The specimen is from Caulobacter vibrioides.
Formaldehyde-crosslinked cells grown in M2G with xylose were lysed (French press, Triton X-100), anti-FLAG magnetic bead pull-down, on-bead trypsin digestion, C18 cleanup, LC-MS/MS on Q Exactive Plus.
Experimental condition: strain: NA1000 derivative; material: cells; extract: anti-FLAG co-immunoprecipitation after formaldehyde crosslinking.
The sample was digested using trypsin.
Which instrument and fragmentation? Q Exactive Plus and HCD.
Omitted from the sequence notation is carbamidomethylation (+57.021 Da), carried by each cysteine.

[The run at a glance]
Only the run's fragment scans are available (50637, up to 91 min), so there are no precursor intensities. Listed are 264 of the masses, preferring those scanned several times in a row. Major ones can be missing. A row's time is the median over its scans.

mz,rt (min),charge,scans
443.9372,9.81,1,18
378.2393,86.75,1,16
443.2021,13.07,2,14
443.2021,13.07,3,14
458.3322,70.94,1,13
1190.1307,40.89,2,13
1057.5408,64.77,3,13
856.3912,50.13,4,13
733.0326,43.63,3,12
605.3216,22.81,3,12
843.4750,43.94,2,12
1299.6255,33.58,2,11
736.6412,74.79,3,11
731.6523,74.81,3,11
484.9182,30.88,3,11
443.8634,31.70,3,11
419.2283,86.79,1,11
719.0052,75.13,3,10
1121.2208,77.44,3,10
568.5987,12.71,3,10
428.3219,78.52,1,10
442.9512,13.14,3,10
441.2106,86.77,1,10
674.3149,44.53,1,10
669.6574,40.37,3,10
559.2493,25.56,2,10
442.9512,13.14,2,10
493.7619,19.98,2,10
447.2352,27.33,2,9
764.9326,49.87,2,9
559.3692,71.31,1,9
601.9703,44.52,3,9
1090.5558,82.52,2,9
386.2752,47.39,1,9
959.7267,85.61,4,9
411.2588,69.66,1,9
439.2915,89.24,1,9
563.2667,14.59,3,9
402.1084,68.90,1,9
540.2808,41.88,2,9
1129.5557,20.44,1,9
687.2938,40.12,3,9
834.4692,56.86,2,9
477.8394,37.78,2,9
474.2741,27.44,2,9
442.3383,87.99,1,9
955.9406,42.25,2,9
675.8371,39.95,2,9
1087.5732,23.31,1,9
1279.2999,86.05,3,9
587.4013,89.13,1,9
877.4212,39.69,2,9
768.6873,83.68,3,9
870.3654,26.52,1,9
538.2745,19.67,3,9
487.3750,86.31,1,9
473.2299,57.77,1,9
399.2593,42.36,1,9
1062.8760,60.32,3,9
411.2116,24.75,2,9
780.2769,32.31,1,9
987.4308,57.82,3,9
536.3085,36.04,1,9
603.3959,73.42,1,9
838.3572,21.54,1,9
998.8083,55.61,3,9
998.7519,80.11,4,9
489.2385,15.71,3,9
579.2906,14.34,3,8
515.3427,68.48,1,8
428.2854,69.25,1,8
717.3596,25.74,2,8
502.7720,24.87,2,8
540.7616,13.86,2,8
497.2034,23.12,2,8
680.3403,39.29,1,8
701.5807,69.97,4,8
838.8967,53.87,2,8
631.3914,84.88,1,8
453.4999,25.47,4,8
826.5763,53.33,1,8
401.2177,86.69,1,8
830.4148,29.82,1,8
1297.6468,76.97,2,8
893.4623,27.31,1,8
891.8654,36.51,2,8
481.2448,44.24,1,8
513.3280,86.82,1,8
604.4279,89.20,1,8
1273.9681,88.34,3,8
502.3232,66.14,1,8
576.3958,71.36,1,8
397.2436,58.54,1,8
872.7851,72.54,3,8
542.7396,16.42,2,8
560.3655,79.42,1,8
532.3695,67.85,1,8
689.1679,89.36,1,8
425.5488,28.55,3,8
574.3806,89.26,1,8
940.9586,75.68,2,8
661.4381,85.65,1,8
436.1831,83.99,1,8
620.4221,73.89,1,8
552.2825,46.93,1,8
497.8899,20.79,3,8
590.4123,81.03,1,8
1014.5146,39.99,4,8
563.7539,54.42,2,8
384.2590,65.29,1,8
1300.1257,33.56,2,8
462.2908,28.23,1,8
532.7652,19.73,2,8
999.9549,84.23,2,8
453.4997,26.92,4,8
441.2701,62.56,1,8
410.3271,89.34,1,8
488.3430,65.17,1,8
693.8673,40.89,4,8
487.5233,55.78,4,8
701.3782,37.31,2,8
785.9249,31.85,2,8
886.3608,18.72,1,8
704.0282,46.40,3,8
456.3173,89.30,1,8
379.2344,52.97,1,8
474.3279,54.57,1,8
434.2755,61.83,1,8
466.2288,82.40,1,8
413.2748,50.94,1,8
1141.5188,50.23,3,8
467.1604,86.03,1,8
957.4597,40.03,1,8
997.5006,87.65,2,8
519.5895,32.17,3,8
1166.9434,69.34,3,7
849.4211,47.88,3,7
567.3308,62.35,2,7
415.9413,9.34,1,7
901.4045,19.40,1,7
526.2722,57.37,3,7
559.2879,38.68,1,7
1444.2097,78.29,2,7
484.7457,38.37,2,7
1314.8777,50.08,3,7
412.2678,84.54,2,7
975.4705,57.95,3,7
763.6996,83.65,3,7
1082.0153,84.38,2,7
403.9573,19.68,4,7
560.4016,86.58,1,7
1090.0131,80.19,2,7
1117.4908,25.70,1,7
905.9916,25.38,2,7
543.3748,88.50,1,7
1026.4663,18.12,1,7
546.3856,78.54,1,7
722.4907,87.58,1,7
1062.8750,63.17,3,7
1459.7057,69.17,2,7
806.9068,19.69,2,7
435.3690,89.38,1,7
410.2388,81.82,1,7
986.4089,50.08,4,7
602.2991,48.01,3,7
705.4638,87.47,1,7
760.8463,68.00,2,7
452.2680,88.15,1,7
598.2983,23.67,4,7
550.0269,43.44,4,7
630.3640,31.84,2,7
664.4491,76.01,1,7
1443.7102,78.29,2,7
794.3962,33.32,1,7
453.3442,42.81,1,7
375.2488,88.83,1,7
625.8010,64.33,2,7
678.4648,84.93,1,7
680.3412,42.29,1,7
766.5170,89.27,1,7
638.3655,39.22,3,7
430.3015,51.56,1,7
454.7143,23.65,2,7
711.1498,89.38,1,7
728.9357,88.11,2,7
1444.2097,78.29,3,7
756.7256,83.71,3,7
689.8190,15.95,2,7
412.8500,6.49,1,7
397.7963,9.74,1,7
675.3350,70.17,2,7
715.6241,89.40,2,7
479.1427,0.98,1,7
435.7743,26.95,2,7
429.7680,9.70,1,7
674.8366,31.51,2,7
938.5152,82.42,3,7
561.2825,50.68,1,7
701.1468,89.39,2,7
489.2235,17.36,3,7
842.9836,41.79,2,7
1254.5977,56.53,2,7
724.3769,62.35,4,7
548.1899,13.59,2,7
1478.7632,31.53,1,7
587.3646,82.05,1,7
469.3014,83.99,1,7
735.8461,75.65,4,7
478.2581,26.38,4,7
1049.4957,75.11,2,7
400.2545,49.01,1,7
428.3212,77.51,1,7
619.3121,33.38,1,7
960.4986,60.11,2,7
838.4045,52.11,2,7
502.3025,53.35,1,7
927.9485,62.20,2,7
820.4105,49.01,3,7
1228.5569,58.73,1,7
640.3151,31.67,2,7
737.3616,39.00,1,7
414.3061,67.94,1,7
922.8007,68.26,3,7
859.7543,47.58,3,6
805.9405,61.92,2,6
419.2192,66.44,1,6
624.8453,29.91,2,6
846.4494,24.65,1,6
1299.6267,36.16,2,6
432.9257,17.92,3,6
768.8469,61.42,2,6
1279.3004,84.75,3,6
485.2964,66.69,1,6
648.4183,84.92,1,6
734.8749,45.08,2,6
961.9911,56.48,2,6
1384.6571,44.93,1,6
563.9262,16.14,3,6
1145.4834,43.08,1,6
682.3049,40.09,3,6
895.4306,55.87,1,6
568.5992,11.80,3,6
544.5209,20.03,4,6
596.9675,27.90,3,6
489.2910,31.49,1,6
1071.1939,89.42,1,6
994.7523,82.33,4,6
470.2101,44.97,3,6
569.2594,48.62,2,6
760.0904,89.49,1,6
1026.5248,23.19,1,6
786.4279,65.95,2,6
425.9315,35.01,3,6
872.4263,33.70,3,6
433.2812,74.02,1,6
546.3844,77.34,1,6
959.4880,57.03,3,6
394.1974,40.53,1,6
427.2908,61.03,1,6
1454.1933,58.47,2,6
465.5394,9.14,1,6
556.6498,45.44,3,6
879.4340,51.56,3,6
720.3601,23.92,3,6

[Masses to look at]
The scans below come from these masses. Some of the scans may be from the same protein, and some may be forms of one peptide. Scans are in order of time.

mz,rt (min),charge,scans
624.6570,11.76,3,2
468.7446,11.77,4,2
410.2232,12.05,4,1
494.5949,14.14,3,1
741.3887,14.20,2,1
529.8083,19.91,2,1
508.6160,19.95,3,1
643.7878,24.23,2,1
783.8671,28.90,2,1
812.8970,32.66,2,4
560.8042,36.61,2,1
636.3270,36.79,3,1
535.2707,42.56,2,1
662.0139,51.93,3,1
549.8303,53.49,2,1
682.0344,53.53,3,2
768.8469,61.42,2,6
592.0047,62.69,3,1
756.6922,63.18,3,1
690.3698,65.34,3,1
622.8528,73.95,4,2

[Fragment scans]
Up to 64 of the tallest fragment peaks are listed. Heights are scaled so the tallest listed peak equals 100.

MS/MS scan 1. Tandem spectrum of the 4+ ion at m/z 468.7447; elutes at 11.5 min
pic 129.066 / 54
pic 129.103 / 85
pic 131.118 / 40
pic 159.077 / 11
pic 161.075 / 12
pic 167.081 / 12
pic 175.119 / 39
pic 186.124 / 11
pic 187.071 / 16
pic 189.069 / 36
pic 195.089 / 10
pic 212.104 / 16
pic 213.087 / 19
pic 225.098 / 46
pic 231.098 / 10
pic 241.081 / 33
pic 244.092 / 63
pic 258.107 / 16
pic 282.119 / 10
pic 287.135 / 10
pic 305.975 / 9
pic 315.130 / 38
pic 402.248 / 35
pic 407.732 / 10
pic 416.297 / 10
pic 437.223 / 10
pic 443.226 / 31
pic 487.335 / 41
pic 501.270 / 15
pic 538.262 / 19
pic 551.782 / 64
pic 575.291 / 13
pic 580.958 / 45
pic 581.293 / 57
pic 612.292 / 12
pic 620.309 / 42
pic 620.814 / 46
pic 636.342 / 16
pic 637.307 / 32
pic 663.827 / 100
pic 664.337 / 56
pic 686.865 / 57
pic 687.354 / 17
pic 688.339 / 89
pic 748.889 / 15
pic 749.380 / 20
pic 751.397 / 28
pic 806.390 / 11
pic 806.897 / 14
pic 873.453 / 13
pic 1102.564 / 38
Top hit: no peptide assigned

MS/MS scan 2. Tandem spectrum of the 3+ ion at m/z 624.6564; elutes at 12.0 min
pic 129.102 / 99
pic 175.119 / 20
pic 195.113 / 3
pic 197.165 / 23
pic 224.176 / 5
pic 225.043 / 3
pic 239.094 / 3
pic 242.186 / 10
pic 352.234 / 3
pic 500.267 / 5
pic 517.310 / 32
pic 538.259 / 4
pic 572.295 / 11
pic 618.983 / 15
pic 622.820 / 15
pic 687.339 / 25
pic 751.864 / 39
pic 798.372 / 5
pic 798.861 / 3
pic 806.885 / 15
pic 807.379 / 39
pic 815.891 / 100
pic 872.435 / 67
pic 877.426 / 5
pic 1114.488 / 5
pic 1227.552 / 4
Top hit: KIQEETNRPGSDGTALR, probability 0.99
Peak assignments:
ion	m/z
y(1)	175.119
y(5)	517.310
y(11)++	572.295
y(12)++	622.820
y(13)++	687.339
y(14)++	751.864
y(15)++	815.891
y(16)++	872.435
b(2)	242.186
b(8)++	500.267
y(15)-H2O++	806.885
y(15)-NH3++	807.379
b(2)-H2O	224.176
b(3)-H2O	352.234
p-NH3+++	618.983

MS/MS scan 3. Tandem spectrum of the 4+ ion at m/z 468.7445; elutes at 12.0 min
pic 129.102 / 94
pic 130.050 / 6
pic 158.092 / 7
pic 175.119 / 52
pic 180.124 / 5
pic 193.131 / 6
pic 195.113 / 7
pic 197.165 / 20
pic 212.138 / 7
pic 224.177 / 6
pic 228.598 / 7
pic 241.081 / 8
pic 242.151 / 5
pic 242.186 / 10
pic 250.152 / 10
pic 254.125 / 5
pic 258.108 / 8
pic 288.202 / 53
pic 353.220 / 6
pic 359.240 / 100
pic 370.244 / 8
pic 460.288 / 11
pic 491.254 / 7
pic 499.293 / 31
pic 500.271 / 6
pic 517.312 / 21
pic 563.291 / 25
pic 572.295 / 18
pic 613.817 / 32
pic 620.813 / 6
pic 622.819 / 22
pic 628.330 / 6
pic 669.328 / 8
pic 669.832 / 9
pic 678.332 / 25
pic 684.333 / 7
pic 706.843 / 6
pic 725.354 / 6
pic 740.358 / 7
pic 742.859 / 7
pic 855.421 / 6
Same neutral mass as scan 2, in a different charge state and at about the same time. The peaks in common include that scan's b(2), b(8)++, y(1), y(5), y(11)++ and y(12)++.
Top hit: KIQEETNRPGSDGTALR, probability 0.99
Peak assignments:
ion	m/z
y(1)	175.119
y(2)	288.202
y(3)	359.240
y(3)++	180.124
y(4)	460.288
y(5)	517.312
y(11)++	572.295
y(12)++	622.819
b(2)	242.186
b(3)	370.244
b(4)	499.293
b(4)++	250.152
b(5)	628.330
b(8)++	500.271
b(11)++	620.813
b(12)++	678.332
b(13)++	706.843
y(1)-NH3	158.092
y(9)-H2O	855.421
y(11)-H2O++	563.291
y(12)-H2O++	613.817
y(14)-H2O++	742.859
b(2)-H2O	224.177
b(3)-NH3	353.220
b(8)-H2O++	491.254
b(12)-H2O++	669.328
IQ internal	242.151
QE internal	258.108
b(12)-H2O++ M+1	669.832

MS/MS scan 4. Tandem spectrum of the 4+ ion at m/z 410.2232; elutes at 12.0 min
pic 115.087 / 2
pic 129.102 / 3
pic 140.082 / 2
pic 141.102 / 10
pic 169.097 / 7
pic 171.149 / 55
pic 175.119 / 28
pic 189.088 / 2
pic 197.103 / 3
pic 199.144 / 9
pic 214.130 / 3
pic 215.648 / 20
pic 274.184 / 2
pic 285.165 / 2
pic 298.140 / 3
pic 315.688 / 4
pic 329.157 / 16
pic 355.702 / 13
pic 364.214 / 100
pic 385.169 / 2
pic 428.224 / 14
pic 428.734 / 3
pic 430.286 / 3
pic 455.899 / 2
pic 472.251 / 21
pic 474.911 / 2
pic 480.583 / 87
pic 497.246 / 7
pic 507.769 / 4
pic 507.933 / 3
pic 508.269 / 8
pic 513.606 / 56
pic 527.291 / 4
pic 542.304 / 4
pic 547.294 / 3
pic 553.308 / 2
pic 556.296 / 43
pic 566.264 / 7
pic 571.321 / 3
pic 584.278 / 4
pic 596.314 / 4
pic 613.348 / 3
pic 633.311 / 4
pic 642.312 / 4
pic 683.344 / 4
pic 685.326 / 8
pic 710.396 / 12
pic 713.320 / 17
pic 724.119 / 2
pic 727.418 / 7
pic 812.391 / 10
Top hit: VVGRDPASEPAEVRR, probability 0.99
Peak assignments:
ion	m/z
y(1)	175.119
y(3)	430.286
y(3)++	215.648
y(5)++	315.688
y(6)	727.418
y(6)++	364.214
y(7)++	428.734
y(8)++	472.251
y(9)++	507.769
y(10)++	556.296
y(13)+++	480.583
y(14)+++	513.606
b(2)	199.144
b(5)	527.291
y(4)-NH3	542.304
y(6)-NH3	710.396
y(6)-NH3++	355.702
y(10)-H2O++	547.294
y(12)-NH3++	683.344
a(2)	171.149
PA-CO internal	141.102
PA internal	169.097
GR internal	214.130
EPA internal	298.140
GRD internal	329.157
PASE internal	385.169
VGRD internal	428.224
PAEVR internal	553.308

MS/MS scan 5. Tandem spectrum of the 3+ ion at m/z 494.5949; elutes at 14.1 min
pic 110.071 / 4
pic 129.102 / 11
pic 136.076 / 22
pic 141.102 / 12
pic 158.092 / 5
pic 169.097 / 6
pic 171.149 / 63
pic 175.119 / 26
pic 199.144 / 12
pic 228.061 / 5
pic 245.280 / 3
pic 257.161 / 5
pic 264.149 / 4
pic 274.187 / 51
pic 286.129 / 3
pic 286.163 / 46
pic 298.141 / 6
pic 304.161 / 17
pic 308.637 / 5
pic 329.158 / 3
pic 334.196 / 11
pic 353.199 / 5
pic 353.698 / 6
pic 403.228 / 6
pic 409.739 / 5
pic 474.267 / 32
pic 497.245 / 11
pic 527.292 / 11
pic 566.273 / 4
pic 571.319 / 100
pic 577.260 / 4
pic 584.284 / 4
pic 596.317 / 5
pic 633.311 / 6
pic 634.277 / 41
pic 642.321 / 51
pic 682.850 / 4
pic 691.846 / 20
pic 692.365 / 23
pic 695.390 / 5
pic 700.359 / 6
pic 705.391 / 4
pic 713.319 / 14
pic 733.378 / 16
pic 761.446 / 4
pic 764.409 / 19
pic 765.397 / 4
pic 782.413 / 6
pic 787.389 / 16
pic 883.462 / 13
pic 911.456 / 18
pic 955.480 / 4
Relative to scan 4, the neutral mass is about 156.10 Da lighter. Shared peaks include scan 4's b(2), b(5) and y(1). Shifted by that mass, divided by the ion's charge: scan 4's y(3) to 274.187 (y(2) here), y(6) to 571.319 (y(5) here), y(6)++ to 286.163 (y(5)++ here).
Top hit: VVGRDPASEPAEVR, probability 0.99
Peak assignments:
ion	m/z
y(1)	175.119
y(2)	274.187
y(3)	403.228
y(4)	474.267
y(5)	571.319
y(5)++	286.163
y(6)	700.359
y(7)	787.389
y(9)	955.480
y(12)++	642.321
y(13)++	691.846
b(2)	199.144
b(5)	527.292
b(5)++	264.149
b(7)	695.390
b(8)	782.413
b(9)	911.456
y(1)-NH3	158.092
y(2)-NH3	257.161
y(12)-H2O++	633.311
y(13)-H2O++	682.850
b(6)-NH3++	304.161
b(8)-H2O	764.409
b(8)-NH3	765.397
a(2)	171.149
a(9)	883.462
PA-CO internal	141.102
PA internal	169.097
EPA internal	298.141
GRD internal	329.158

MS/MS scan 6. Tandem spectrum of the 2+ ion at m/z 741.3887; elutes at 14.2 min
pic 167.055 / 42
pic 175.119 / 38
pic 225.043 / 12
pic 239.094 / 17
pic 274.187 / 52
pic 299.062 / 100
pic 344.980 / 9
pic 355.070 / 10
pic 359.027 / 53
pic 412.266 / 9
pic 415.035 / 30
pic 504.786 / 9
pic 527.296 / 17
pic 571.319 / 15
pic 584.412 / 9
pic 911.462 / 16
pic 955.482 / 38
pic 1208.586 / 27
The same neutral mass as scan 5, in a different charge state and at about the same time. The peaks in common include that scan's b(5), b(9), y(1), y(2), y(5) and y(9).
Top hit: VVGRDPASEPAEVR, probability 0.90
Peak assignments:
ion	m/z
y(1)	175.119
y(2)	274.187
y(5)	571.319
y(9)	955.482
b(4)	412.266
b(5)	527.296
b(9)	911.462
b(12)	1208.586

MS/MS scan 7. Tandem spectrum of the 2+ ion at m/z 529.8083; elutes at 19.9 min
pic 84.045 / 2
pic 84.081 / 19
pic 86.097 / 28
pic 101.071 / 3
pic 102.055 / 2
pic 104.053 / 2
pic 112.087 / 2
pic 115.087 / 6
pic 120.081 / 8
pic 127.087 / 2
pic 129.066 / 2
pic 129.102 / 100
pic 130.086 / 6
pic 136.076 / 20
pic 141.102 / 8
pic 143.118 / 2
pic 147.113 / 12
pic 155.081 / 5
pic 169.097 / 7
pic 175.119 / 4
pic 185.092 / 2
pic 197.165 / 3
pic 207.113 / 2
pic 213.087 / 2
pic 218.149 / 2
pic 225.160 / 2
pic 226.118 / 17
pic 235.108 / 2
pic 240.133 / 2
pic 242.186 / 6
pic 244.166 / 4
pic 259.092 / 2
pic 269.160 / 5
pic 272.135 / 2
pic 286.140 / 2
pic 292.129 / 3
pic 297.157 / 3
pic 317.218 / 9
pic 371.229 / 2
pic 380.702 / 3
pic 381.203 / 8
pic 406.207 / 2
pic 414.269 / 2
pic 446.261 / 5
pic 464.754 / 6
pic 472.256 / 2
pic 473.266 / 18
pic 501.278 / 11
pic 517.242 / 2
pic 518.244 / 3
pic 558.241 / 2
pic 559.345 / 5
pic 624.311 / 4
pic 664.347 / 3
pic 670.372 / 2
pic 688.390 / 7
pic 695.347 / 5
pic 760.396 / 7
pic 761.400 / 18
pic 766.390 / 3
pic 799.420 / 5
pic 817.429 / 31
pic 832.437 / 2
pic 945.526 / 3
Top hit: LKEEIEGLK, probability 0.99
Peak assignments:
ion	m/z
y(1)	147.113
y(3)	317.218
y(4)	446.261
y(5)	559.345
y(6)	688.390
y(7)	817.429
y(8)	945.526
y(8)++	473.266
b(2)	242.186
b(3)	371.229
b(7)	799.420
y(1)-H2O	129.102
y(1)-NH3	130.086
y(6)-H2O	670.372
y(8)-NH3++	464.754
b(2)-NH3	225.160
E-H2O immonium	84.045
K-NH3 immonium	84.081
L/I immonium	86.097
E immonium	102.055

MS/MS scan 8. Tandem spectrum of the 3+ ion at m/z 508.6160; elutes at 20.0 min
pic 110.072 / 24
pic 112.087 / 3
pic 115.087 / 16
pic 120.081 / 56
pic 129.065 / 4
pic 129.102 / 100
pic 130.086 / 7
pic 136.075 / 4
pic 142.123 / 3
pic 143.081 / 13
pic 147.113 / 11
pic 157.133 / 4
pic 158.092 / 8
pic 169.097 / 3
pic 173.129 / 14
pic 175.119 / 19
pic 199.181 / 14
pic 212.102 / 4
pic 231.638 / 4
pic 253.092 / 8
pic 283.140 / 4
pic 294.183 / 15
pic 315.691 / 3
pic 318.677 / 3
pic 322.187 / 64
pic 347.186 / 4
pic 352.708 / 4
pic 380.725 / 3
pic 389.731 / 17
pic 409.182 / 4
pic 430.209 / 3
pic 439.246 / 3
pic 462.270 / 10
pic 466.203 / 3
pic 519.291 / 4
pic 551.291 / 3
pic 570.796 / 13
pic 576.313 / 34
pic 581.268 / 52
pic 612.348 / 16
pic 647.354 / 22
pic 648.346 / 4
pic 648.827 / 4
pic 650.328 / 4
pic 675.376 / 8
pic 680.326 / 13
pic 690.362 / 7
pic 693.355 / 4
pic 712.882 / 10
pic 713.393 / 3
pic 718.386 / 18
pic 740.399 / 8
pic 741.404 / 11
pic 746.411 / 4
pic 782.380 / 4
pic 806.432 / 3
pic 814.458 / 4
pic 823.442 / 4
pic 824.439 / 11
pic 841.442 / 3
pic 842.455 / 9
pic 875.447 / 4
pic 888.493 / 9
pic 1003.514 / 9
Top hit: VKGVHDGLAAGGPAFK, probability 0.99
Peak assignments:
ion	m/z
y(1)	147.113
y(2)	294.183
y(4)	462.270
y(4)++	231.638
y(5)	519.291
y(6)	576.313
y(7)	647.354
y(8)	718.386
y(10)	888.493
y(11)	1003.514
y(12)++	570.796
y(14)++	648.827
y(15)++	712.882
b(6)++	318.677
b(7)	693.355
b(7)++	347.186
b(9)++	439.246
y(1)-H2O	129.102
y(1)-NH3	130.086
GGP internal	212.102
AGGP internal	283.140
GVHD internal	409.182
H immonium	110.072
F immonium	120.081

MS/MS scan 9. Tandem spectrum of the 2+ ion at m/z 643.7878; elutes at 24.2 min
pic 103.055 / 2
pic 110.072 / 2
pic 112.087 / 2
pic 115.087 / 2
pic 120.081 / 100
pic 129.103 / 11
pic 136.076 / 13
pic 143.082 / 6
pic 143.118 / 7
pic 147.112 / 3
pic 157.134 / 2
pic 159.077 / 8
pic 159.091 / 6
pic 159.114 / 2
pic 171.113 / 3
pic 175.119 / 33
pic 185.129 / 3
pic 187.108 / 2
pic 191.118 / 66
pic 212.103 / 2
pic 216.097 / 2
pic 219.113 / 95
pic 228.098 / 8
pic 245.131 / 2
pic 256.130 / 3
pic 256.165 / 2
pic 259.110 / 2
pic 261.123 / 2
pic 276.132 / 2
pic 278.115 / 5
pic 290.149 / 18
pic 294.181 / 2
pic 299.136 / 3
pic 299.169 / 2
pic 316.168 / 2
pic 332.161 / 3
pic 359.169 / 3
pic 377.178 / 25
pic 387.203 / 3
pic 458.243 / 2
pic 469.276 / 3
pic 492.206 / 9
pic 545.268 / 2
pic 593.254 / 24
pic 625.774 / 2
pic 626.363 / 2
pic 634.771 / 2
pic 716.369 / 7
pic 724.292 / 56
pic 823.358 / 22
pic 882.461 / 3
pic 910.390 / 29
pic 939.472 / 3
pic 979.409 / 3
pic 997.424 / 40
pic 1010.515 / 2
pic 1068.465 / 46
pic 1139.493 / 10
Top hit: FAASSVMTDSDR, probability 0.99
Peak assignments:
ion	m/z
y(1)	175.119
y(4)	492.206
y(5)	593.254
y(6)	724.292
y(7)	823.358
y(10)	1068.465
y(11)	1139.493
b(2)	219.113
b(3)	290.149
b(4)	377.178
b(9)	910.390
b(10)	997.424
b(4)-H2O	359.169
b(6)-H2O	545.268
b(10)-H2O	979.409
a(2)	191.118
p-H2O++	634.771
AA-CO internal	115.087
AA internal	143.082
AS internal	159.077
SV-CO internal	159.114
SV internal	187.108
VMT internal	332.161
R-NH3 immonium	112.087
F immonium	120.081

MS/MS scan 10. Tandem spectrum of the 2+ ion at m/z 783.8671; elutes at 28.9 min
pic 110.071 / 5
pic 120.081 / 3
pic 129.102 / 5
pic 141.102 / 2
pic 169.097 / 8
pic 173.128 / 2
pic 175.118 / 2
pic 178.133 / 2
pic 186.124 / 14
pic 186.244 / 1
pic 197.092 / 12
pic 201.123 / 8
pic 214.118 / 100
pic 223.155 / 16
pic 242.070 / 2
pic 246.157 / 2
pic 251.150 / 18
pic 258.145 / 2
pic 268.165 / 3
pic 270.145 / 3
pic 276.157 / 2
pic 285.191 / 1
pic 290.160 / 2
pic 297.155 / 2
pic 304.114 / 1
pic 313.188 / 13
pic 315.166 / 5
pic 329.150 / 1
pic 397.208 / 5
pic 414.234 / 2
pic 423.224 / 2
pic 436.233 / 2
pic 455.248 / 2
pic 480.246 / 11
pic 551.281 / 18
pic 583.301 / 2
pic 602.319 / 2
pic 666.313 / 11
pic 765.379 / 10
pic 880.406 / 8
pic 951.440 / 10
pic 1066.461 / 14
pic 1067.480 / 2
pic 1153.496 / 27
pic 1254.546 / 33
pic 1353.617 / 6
Top hit: VNVTSDADVDAGFEK, probability 0.99
Peak assignments:
ion	m/z
y(2)	276.157
y(3)	423.224
y(4)	480.246
y(5)	551.281
y(6)	666.313
y(7)	765.379
y(8)	880.406
y(9)	951.440
y(10)	1066.461
y(11)	1153.496
y(12)	1254.546
y(13)	1353.617
b(2)	214.118
b(3)	313.188
b(4)	414.234
y(1)-H2O	129.102
y(2)-H2O	258.145
b(2)-NH3	197.092
b(4)-NH3	397.208
a(2)	186.124
a(3)	285.191
VT-CO internal	173.128
VT internal	201.123
NVT-H2O internal	297.155
TSD internal	304.114
NVT internal	315.166
F immonium	120.081

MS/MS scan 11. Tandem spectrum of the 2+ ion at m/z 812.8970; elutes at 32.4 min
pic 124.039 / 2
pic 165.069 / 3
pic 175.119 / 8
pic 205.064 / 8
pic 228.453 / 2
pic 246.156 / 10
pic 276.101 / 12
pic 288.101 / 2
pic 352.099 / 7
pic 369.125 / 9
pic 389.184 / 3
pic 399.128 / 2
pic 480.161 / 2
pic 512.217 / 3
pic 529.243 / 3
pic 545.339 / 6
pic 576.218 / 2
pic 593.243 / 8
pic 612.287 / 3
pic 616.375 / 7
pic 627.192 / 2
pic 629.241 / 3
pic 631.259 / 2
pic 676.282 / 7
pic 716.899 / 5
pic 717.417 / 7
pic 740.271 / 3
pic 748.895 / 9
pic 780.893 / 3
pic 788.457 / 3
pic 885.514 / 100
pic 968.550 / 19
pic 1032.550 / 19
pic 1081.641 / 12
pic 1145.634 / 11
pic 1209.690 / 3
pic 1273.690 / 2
Top hit: no confident match

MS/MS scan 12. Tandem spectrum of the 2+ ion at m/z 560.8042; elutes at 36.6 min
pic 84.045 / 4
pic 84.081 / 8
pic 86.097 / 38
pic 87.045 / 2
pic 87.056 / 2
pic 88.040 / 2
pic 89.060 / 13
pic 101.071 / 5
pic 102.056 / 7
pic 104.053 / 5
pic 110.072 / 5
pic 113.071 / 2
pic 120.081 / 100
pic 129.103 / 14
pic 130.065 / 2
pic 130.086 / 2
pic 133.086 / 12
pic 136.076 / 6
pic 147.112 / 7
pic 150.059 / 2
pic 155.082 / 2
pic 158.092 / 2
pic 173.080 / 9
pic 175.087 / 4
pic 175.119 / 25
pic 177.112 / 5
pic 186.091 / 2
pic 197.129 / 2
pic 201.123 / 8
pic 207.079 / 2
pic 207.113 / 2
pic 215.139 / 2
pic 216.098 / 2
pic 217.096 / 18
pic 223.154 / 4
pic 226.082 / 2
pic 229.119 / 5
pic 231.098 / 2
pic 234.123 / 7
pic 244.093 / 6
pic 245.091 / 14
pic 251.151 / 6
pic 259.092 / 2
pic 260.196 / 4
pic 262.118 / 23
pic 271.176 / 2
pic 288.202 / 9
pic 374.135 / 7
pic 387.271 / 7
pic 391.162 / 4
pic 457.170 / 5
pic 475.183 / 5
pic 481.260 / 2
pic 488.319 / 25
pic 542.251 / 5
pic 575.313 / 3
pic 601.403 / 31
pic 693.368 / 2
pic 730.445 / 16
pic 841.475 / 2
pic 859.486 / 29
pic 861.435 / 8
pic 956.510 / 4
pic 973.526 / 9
Top hit: FNEELTVIR, probability 0.99
Peak assignments:
ion	m/z
y(1)	175.119
y(2)	288.202
y(3)	387.271
y(4)	488.319
y(5)	601.403
y(6)	730.445
y(7)	859.486
y(8)	973.526
b(2)	262.118
b(3)	391.162
y(1)-NH3	158.092
y(2)-NH3	271.176
y(7)-H2O	841.475
y(8)-NH3	956.510
b(2)-NH3	245.091
b(3)-NH3	374.135
a(2)	234.123
LT-H2O internal	197.129
TV internal	201.123
LT internal	215.139
NE-CO internal	216.098
NE-H2O internal	226.082
EE-CO internal	231.098
NE internal	244.093
EE internal	259.092
E-H2O immonium	84.045
L/I immonium	86.097
N immonium	87.056
E immonium	102.056
F immonium	120.081

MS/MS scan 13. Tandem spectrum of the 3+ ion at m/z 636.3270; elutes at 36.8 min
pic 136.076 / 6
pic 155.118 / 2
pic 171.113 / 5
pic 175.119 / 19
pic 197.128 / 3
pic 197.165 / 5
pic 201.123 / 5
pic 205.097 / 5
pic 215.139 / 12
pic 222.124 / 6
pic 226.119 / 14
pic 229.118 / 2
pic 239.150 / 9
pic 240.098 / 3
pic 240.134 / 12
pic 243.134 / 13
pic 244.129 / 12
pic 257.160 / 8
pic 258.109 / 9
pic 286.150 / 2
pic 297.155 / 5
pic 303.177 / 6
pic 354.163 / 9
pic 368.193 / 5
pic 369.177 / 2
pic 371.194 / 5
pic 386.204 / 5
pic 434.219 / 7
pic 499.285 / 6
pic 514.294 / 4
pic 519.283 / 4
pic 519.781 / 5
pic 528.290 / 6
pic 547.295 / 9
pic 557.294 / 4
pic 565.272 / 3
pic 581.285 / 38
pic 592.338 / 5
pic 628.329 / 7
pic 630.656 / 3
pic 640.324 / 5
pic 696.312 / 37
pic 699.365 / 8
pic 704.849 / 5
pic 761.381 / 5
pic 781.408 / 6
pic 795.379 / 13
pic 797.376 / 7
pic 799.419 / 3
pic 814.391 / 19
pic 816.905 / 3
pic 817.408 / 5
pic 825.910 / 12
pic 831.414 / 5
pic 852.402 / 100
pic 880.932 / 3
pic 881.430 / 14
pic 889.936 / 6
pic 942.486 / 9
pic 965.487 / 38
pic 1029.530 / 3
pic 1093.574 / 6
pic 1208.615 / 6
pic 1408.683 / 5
Top hit: KQELEADKLGVDFMQR, probability 0.99
Peak assignments:
ion	m/z
y(1)	175.119
y(2)	303.177
y(3)	434.219
y(4)	581.285
y(5)	696.312
y(6)	795.379
y(7)	852.402
y(8)	965.487
y(9)	1093.574
y(9)++	547.295
y(10)	1208.615
y(11)++	640.324
y(12)	1408.683
y(12)++	704.849
y(13)++	761.381
y(14)++	825.910
y(15)++	889.936
b(2)	257.160
b(3)	386.204
b(4)	499.285
b(5)	628.329
b(6)	699.365
b(7)	814.391
b(8)	942.486
b(9)++	528.290
y(2)-NH3	286.150
y(14)-H2O++	816.905
y(15)-H2O++	880.932
y(15)-NH3++	881.430
b(2)-H2O	239.150
b(2)-NH3	240.134
b(3)-H2O	368.193
b(3)-NH3	369.177
b(7)-NH3	797.376
b(9)-H2O++	519.283
b(9)-NH3++	519.781
p-NH3+++	630.656
LG internal	171.113
EL-CO internal	215.139
QE-H2O internal	240.098
EL internal	243.134
DK internal	244.129
QE internal	258.109
QEL internal	371.194
y(14)-H2O++ M+1	817.408

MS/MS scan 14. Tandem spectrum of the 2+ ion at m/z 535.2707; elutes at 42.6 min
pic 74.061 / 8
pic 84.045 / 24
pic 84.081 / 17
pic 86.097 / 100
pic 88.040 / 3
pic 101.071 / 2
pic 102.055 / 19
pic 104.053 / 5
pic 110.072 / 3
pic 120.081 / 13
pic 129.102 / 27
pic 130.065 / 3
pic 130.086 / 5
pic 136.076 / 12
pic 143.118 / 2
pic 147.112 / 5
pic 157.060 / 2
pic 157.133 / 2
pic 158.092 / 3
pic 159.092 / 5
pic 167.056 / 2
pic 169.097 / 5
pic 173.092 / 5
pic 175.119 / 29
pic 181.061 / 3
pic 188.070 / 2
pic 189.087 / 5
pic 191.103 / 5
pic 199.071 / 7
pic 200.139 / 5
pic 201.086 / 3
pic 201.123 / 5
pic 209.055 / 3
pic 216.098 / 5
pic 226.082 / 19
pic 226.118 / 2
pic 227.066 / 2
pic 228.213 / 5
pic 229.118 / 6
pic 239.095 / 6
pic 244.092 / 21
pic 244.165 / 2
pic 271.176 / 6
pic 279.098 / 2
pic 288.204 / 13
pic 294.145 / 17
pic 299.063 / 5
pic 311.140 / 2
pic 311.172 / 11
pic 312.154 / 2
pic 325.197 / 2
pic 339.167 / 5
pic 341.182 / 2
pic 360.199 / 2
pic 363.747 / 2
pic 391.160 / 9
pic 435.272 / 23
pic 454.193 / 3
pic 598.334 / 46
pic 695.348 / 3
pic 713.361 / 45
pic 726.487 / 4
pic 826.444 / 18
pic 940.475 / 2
Top hit: ENIDYFLR, probability 0.99
Peak assignments:
ion	m/z
y(1)	175.119
y(2)	288.204
y(3)	435.272
y(4)	598.334
y(5)	713.361
y(6)	826.444
b(2)	244.092
y(1)-NH3	158.092
y(2)-NH3	271.176
y(5)-H2O	695.348
b(2)-H2O	226.082
b(2)-NH3	227.066
b(3)-H2O	339.167
b(4)-H2O	454.193
a(1)	102.055
a(2)	216.098
ID-CO internal	201.123
ID internal	229.118
DY internal	279.098
YF internal	311.140
E-H2O immonium	84.045
L/I immonium	86.097
D immonium	88.040
F immonium	120.081
Y immonium	136.076

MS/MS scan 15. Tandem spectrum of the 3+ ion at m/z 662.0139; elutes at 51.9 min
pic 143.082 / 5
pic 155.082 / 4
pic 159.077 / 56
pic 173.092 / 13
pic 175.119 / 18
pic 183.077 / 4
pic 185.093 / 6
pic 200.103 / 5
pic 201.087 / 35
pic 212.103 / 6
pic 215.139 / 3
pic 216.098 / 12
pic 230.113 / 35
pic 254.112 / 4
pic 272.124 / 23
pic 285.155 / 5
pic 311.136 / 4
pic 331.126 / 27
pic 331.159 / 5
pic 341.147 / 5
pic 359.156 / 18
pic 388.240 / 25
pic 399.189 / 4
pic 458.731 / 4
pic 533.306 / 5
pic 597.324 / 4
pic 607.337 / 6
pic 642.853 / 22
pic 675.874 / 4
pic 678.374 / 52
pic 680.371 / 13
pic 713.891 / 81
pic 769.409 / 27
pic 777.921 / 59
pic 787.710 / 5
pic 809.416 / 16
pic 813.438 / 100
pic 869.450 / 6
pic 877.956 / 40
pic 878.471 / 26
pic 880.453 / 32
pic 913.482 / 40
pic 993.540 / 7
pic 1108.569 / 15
Top hit: SAAEAQAAAALLAEAAADGRR, probability 0.99
Peak assignments:
ion	m/z
y(1)	175.119
y(3)	388.240
y(9)++	458.731
y(12)++	607.337
y(13)++	642.853
y(14)++	678.374
y(15)++	713.891
y(16)++	777.921
y(17)++	813.438
y(18)++	877.956
y(19)++	913.482
b(2)	159.077
b(3)	230.113
b(4)	359.156
y(16)-NH3++	769.409
y(18)-NH3++	869.450
b(3)-H2O	212.103
b(4)-H2O	341.147
a(4)	331.159
AA internal	143.082
AE-CO internal	173.092
AE-H2O internal	183.077
AQ internal	200.103
AE internal	201.087
AAE-H2O internal	254.112
AAE internal	272.124
AAAA internal	285.155

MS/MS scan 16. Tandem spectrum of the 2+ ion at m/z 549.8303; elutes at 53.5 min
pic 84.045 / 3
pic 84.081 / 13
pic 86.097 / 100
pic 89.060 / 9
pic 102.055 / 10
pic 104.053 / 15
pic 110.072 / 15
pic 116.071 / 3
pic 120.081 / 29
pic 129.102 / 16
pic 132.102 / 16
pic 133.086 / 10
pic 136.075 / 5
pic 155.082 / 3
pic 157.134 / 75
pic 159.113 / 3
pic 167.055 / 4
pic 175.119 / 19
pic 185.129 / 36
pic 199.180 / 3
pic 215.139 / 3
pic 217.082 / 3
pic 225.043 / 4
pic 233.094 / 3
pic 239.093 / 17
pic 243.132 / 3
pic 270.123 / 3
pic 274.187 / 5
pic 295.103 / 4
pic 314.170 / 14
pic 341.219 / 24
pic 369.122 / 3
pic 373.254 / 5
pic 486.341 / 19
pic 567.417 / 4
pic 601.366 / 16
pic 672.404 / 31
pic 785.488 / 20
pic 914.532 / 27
Top hit: AIEIADLVVR, probability 0.99
Peak assignments:
ion	m/z
y(1)	175.119
y(2)	274.187
y(3)	373.254
y(4)	486.341
y(5)	601.366
y(6)	672.404
y(7)	785.488
y(8)	914.532
b(2)	185.129
b(3)	314.170
a(2)	157.134
IE-CO internal	215.139
IE internal	243.132
E-H2O immonium	84.045
L/I immonium	86.097
E immonium	102.055

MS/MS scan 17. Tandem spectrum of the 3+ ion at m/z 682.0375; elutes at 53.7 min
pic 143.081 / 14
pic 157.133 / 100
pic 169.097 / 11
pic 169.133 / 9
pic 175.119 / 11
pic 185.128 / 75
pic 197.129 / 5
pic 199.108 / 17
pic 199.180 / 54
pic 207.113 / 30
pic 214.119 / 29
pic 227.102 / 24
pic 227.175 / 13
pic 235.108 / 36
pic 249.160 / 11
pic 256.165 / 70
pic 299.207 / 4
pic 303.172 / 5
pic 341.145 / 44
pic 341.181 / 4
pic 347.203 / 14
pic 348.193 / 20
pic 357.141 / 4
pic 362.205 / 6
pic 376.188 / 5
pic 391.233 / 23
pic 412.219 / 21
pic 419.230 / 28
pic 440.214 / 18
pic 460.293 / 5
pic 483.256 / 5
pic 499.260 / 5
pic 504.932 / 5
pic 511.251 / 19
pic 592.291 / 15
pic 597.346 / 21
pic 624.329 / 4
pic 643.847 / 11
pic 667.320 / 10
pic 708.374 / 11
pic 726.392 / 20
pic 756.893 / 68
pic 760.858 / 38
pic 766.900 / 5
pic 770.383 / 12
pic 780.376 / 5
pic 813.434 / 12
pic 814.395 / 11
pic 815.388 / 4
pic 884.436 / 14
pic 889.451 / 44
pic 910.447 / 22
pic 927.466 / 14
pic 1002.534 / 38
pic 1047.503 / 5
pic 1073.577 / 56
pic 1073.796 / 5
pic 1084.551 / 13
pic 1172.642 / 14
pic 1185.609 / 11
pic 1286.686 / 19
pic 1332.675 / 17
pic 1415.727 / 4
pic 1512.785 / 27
Top hit: AIAYIPENVALYEHLTAR, probability 0.90
Peak assignments:
ion	m/z
y(1)	175.119
y(3)	347.203
y(4)	460.293
y(5)	597.346
y(6)	726.392
y(7)	889.451
y(8)	1002.534
y(9)	1073.577
y(10)	1172.642
y(11)	1286.686
y(11)++	643.847
y(12)	1415.727
y(12)++	708.374
y(13)	1512.785
y(13)++	756.893
y(14)++	813.434
b(2)	185.128
b(3)	256.165
b(4)	419.230
a(2)	157.133
a(4)	391.233
PE-CO internal	199.108
AY-CO internal	207.113
NV internal	214.119
PE internal	227.102
AY internal	235.108
PEN internal	341.145
IAY internal	348.193
PENV internal	440.214
PENVA internal	511.251

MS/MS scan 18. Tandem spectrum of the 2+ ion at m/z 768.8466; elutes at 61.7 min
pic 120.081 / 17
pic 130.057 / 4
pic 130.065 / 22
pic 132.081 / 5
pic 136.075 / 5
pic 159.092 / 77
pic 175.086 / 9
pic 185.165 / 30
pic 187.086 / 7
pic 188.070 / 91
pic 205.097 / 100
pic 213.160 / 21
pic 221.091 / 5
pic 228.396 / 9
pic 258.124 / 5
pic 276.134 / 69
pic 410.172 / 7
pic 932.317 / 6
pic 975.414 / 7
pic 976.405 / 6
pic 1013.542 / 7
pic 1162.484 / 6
Top hit: unknown

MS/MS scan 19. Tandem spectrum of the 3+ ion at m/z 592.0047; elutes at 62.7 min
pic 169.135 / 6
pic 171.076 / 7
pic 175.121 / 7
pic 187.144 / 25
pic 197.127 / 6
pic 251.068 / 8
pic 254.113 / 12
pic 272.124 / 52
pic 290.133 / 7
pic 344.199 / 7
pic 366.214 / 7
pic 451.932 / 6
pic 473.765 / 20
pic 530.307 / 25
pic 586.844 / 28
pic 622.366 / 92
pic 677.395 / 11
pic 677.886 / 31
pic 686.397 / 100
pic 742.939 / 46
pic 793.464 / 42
Top hit: STTLQAILGFVRPSAGR, probability 0.99
Peak assignments:
ion	m/z
y(1)	175.121
y(9)++	473.765
y(10)++	530.307
y(11)++	586.844
y(12)++	622.366
y(13)++	686.397
y(14)++	742.939
y(15)++	793.464
b(3)	290.133
y(13)-H2O++	677.395
y(13)-NH3++	677.886
b(2)-H2O	171.076
b(3)-H2O	272.124

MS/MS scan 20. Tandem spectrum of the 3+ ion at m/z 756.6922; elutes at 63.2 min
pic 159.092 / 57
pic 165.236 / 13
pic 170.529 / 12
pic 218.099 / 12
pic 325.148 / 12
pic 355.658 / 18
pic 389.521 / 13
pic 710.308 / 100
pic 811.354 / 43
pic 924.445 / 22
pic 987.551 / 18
Top hit: WMGLGDGDKDVAVLTPMFCR, probability 0.60
Peak assignments:
ion	m/z
y(5)	710.308
y(5)++	355.658
y(6)	811.354
y(7)	924.445
W immonium	159.092

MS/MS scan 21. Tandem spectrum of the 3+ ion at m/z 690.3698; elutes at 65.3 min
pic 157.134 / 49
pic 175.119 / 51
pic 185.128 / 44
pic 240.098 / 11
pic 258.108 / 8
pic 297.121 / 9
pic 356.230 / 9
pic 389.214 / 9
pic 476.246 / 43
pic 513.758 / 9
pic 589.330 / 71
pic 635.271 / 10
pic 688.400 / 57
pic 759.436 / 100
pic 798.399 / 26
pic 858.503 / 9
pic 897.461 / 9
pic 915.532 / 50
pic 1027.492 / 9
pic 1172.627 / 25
Top hit: ALAGAADDLVEQGVAVISVDR, probability 0.99
Peak assignments:
ion	m/z
y(1)	175.119
y(3)	389.214
y(4)	476.246
y(5)	589.330
y(6)	688.400
y(7)	759.436
y(8)	858.503
y(9)	915.532
y(11)	1172.627
b(2)	185.128
b(9)	798.399
b(10)	897.461
a(2)	157.134
EQ-H2O internal	240.098
EQ internal	258.108

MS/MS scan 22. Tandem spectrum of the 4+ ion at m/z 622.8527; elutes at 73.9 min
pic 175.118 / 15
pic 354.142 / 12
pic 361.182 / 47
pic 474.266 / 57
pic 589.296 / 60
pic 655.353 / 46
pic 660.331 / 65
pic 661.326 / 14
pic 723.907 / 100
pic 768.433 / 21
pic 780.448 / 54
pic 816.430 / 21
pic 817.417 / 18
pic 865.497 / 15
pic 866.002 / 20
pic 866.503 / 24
Top hit: LRGEGAAILIVTHDLIGVADIADR, probability 0.90
Peak assignments:
ion	m/z
y(1)	175.118
y(3)	361.182
y(4)	474.266
y(5)	589.296
y(6)	660.331
y(8)	816.430
b(7)	655.353
b(8)	768.433
b(14)++	723.907
b(15)++	780.448
b(17)++	865.497
THD internal	354.142
b(17)++ M+1	866.002
b(17)++ M+2	866.503

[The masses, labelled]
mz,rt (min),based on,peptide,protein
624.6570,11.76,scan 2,KIQEETNRPGSDGTALR,DUF465 domain-containing protein (A0A0H3CD62)
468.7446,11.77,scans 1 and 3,KIQEETNRPGSDGTALR,DUF465 domain-containing protein (A0A0H3CD62)
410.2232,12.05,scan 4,VVGRDPASEPAEVRR,"ABC transporter, ATP-binding protein (A0A0H3C8C0)"
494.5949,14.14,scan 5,VVGRDPASEPAEVR,"ABC transporter, ATP-binding protein (A0A0H3C8C0)"
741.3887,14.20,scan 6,VVGRDPASEPAEVR,"ABC transporter, ATP-binding protein (A0A0H3C8C0)"
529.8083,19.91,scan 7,LKEEIEGLK,DUF465 domain-containing protein (A0A0H3CD62)
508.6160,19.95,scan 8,VKGVHDGLAAGGPAFK,ibpA
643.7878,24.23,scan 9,FAASSVMTDSDR,Lipoprotein (A0A0H3C6F7)
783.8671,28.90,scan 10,VNVTSDADVDAGFEK,3-hydroxyacyl CoA dehydrogenase (A0A0H3C4J0)
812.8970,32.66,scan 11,unlabelled,-
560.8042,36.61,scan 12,FNEELTVIR,Multidrug resistance efflux pump (A0A0H3CA08)
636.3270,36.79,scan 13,KQELEADKLGVDFMQR,Zinc metalloprotease (A0A0H3C6T5)
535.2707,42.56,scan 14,ENIDYFLR,"ABC transporter, ATP-binding protein (A0A0H3C8C0)"
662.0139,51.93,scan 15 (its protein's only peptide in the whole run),SAAEAQAAAALLAEAAADGRR,hdaA (rests on one peptide)
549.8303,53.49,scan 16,AIEIADLVVR,"ABC transporter, ATP-binding protein (A0A0H3C8C0)"
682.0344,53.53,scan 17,AIAYIPENVALYEHLTAR,"ABC transporter, ATP-binding protein (A0A0H3C8C0)"
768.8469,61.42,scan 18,unlabelled,-
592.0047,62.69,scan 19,STTLQAILGFVRPSAGR,"ABC transporter, ATP-binding protein (A0A0H3C8C0)"
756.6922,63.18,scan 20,WMGLGDGDKDVAVLTPMFCR (uncertain),"Lipoprotein (A0A0H3C6F7), if the peptide is right"
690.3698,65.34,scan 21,ALAGAADDLVEQGVAVISVDR,ibpA
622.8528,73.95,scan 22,LRGEGAAILIVTHDLIGVADIADR,"ABC transporter, ATP-binding protein (A0A0H3C8C0)"

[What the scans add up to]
- Scans 2, 3 and 7: 2 peptides of DUF465 domain-containing protein (CCNA_03400, A0A0H3CD62). These scans cover residues 20-36 and 45-53 of its 57 residues.
- Scans 4, 5, 6, 14, 16, 17, 19 and 22: 7 peptides of ABC transporter, ATP-binding protein (CCNA_01586, A0A0H3C8C0). These scans cover residues 6-15, 46-62, 65-105 and 182-205 of its 241 residues.
- Scans 8 and 21: 2 peptides of Inositol ABC transporter, periplasmic inositol-binding protein IbpA (ibpA, A0A0H3C834). These scans cover residues 106-126 and 179-194 of its 326 residues.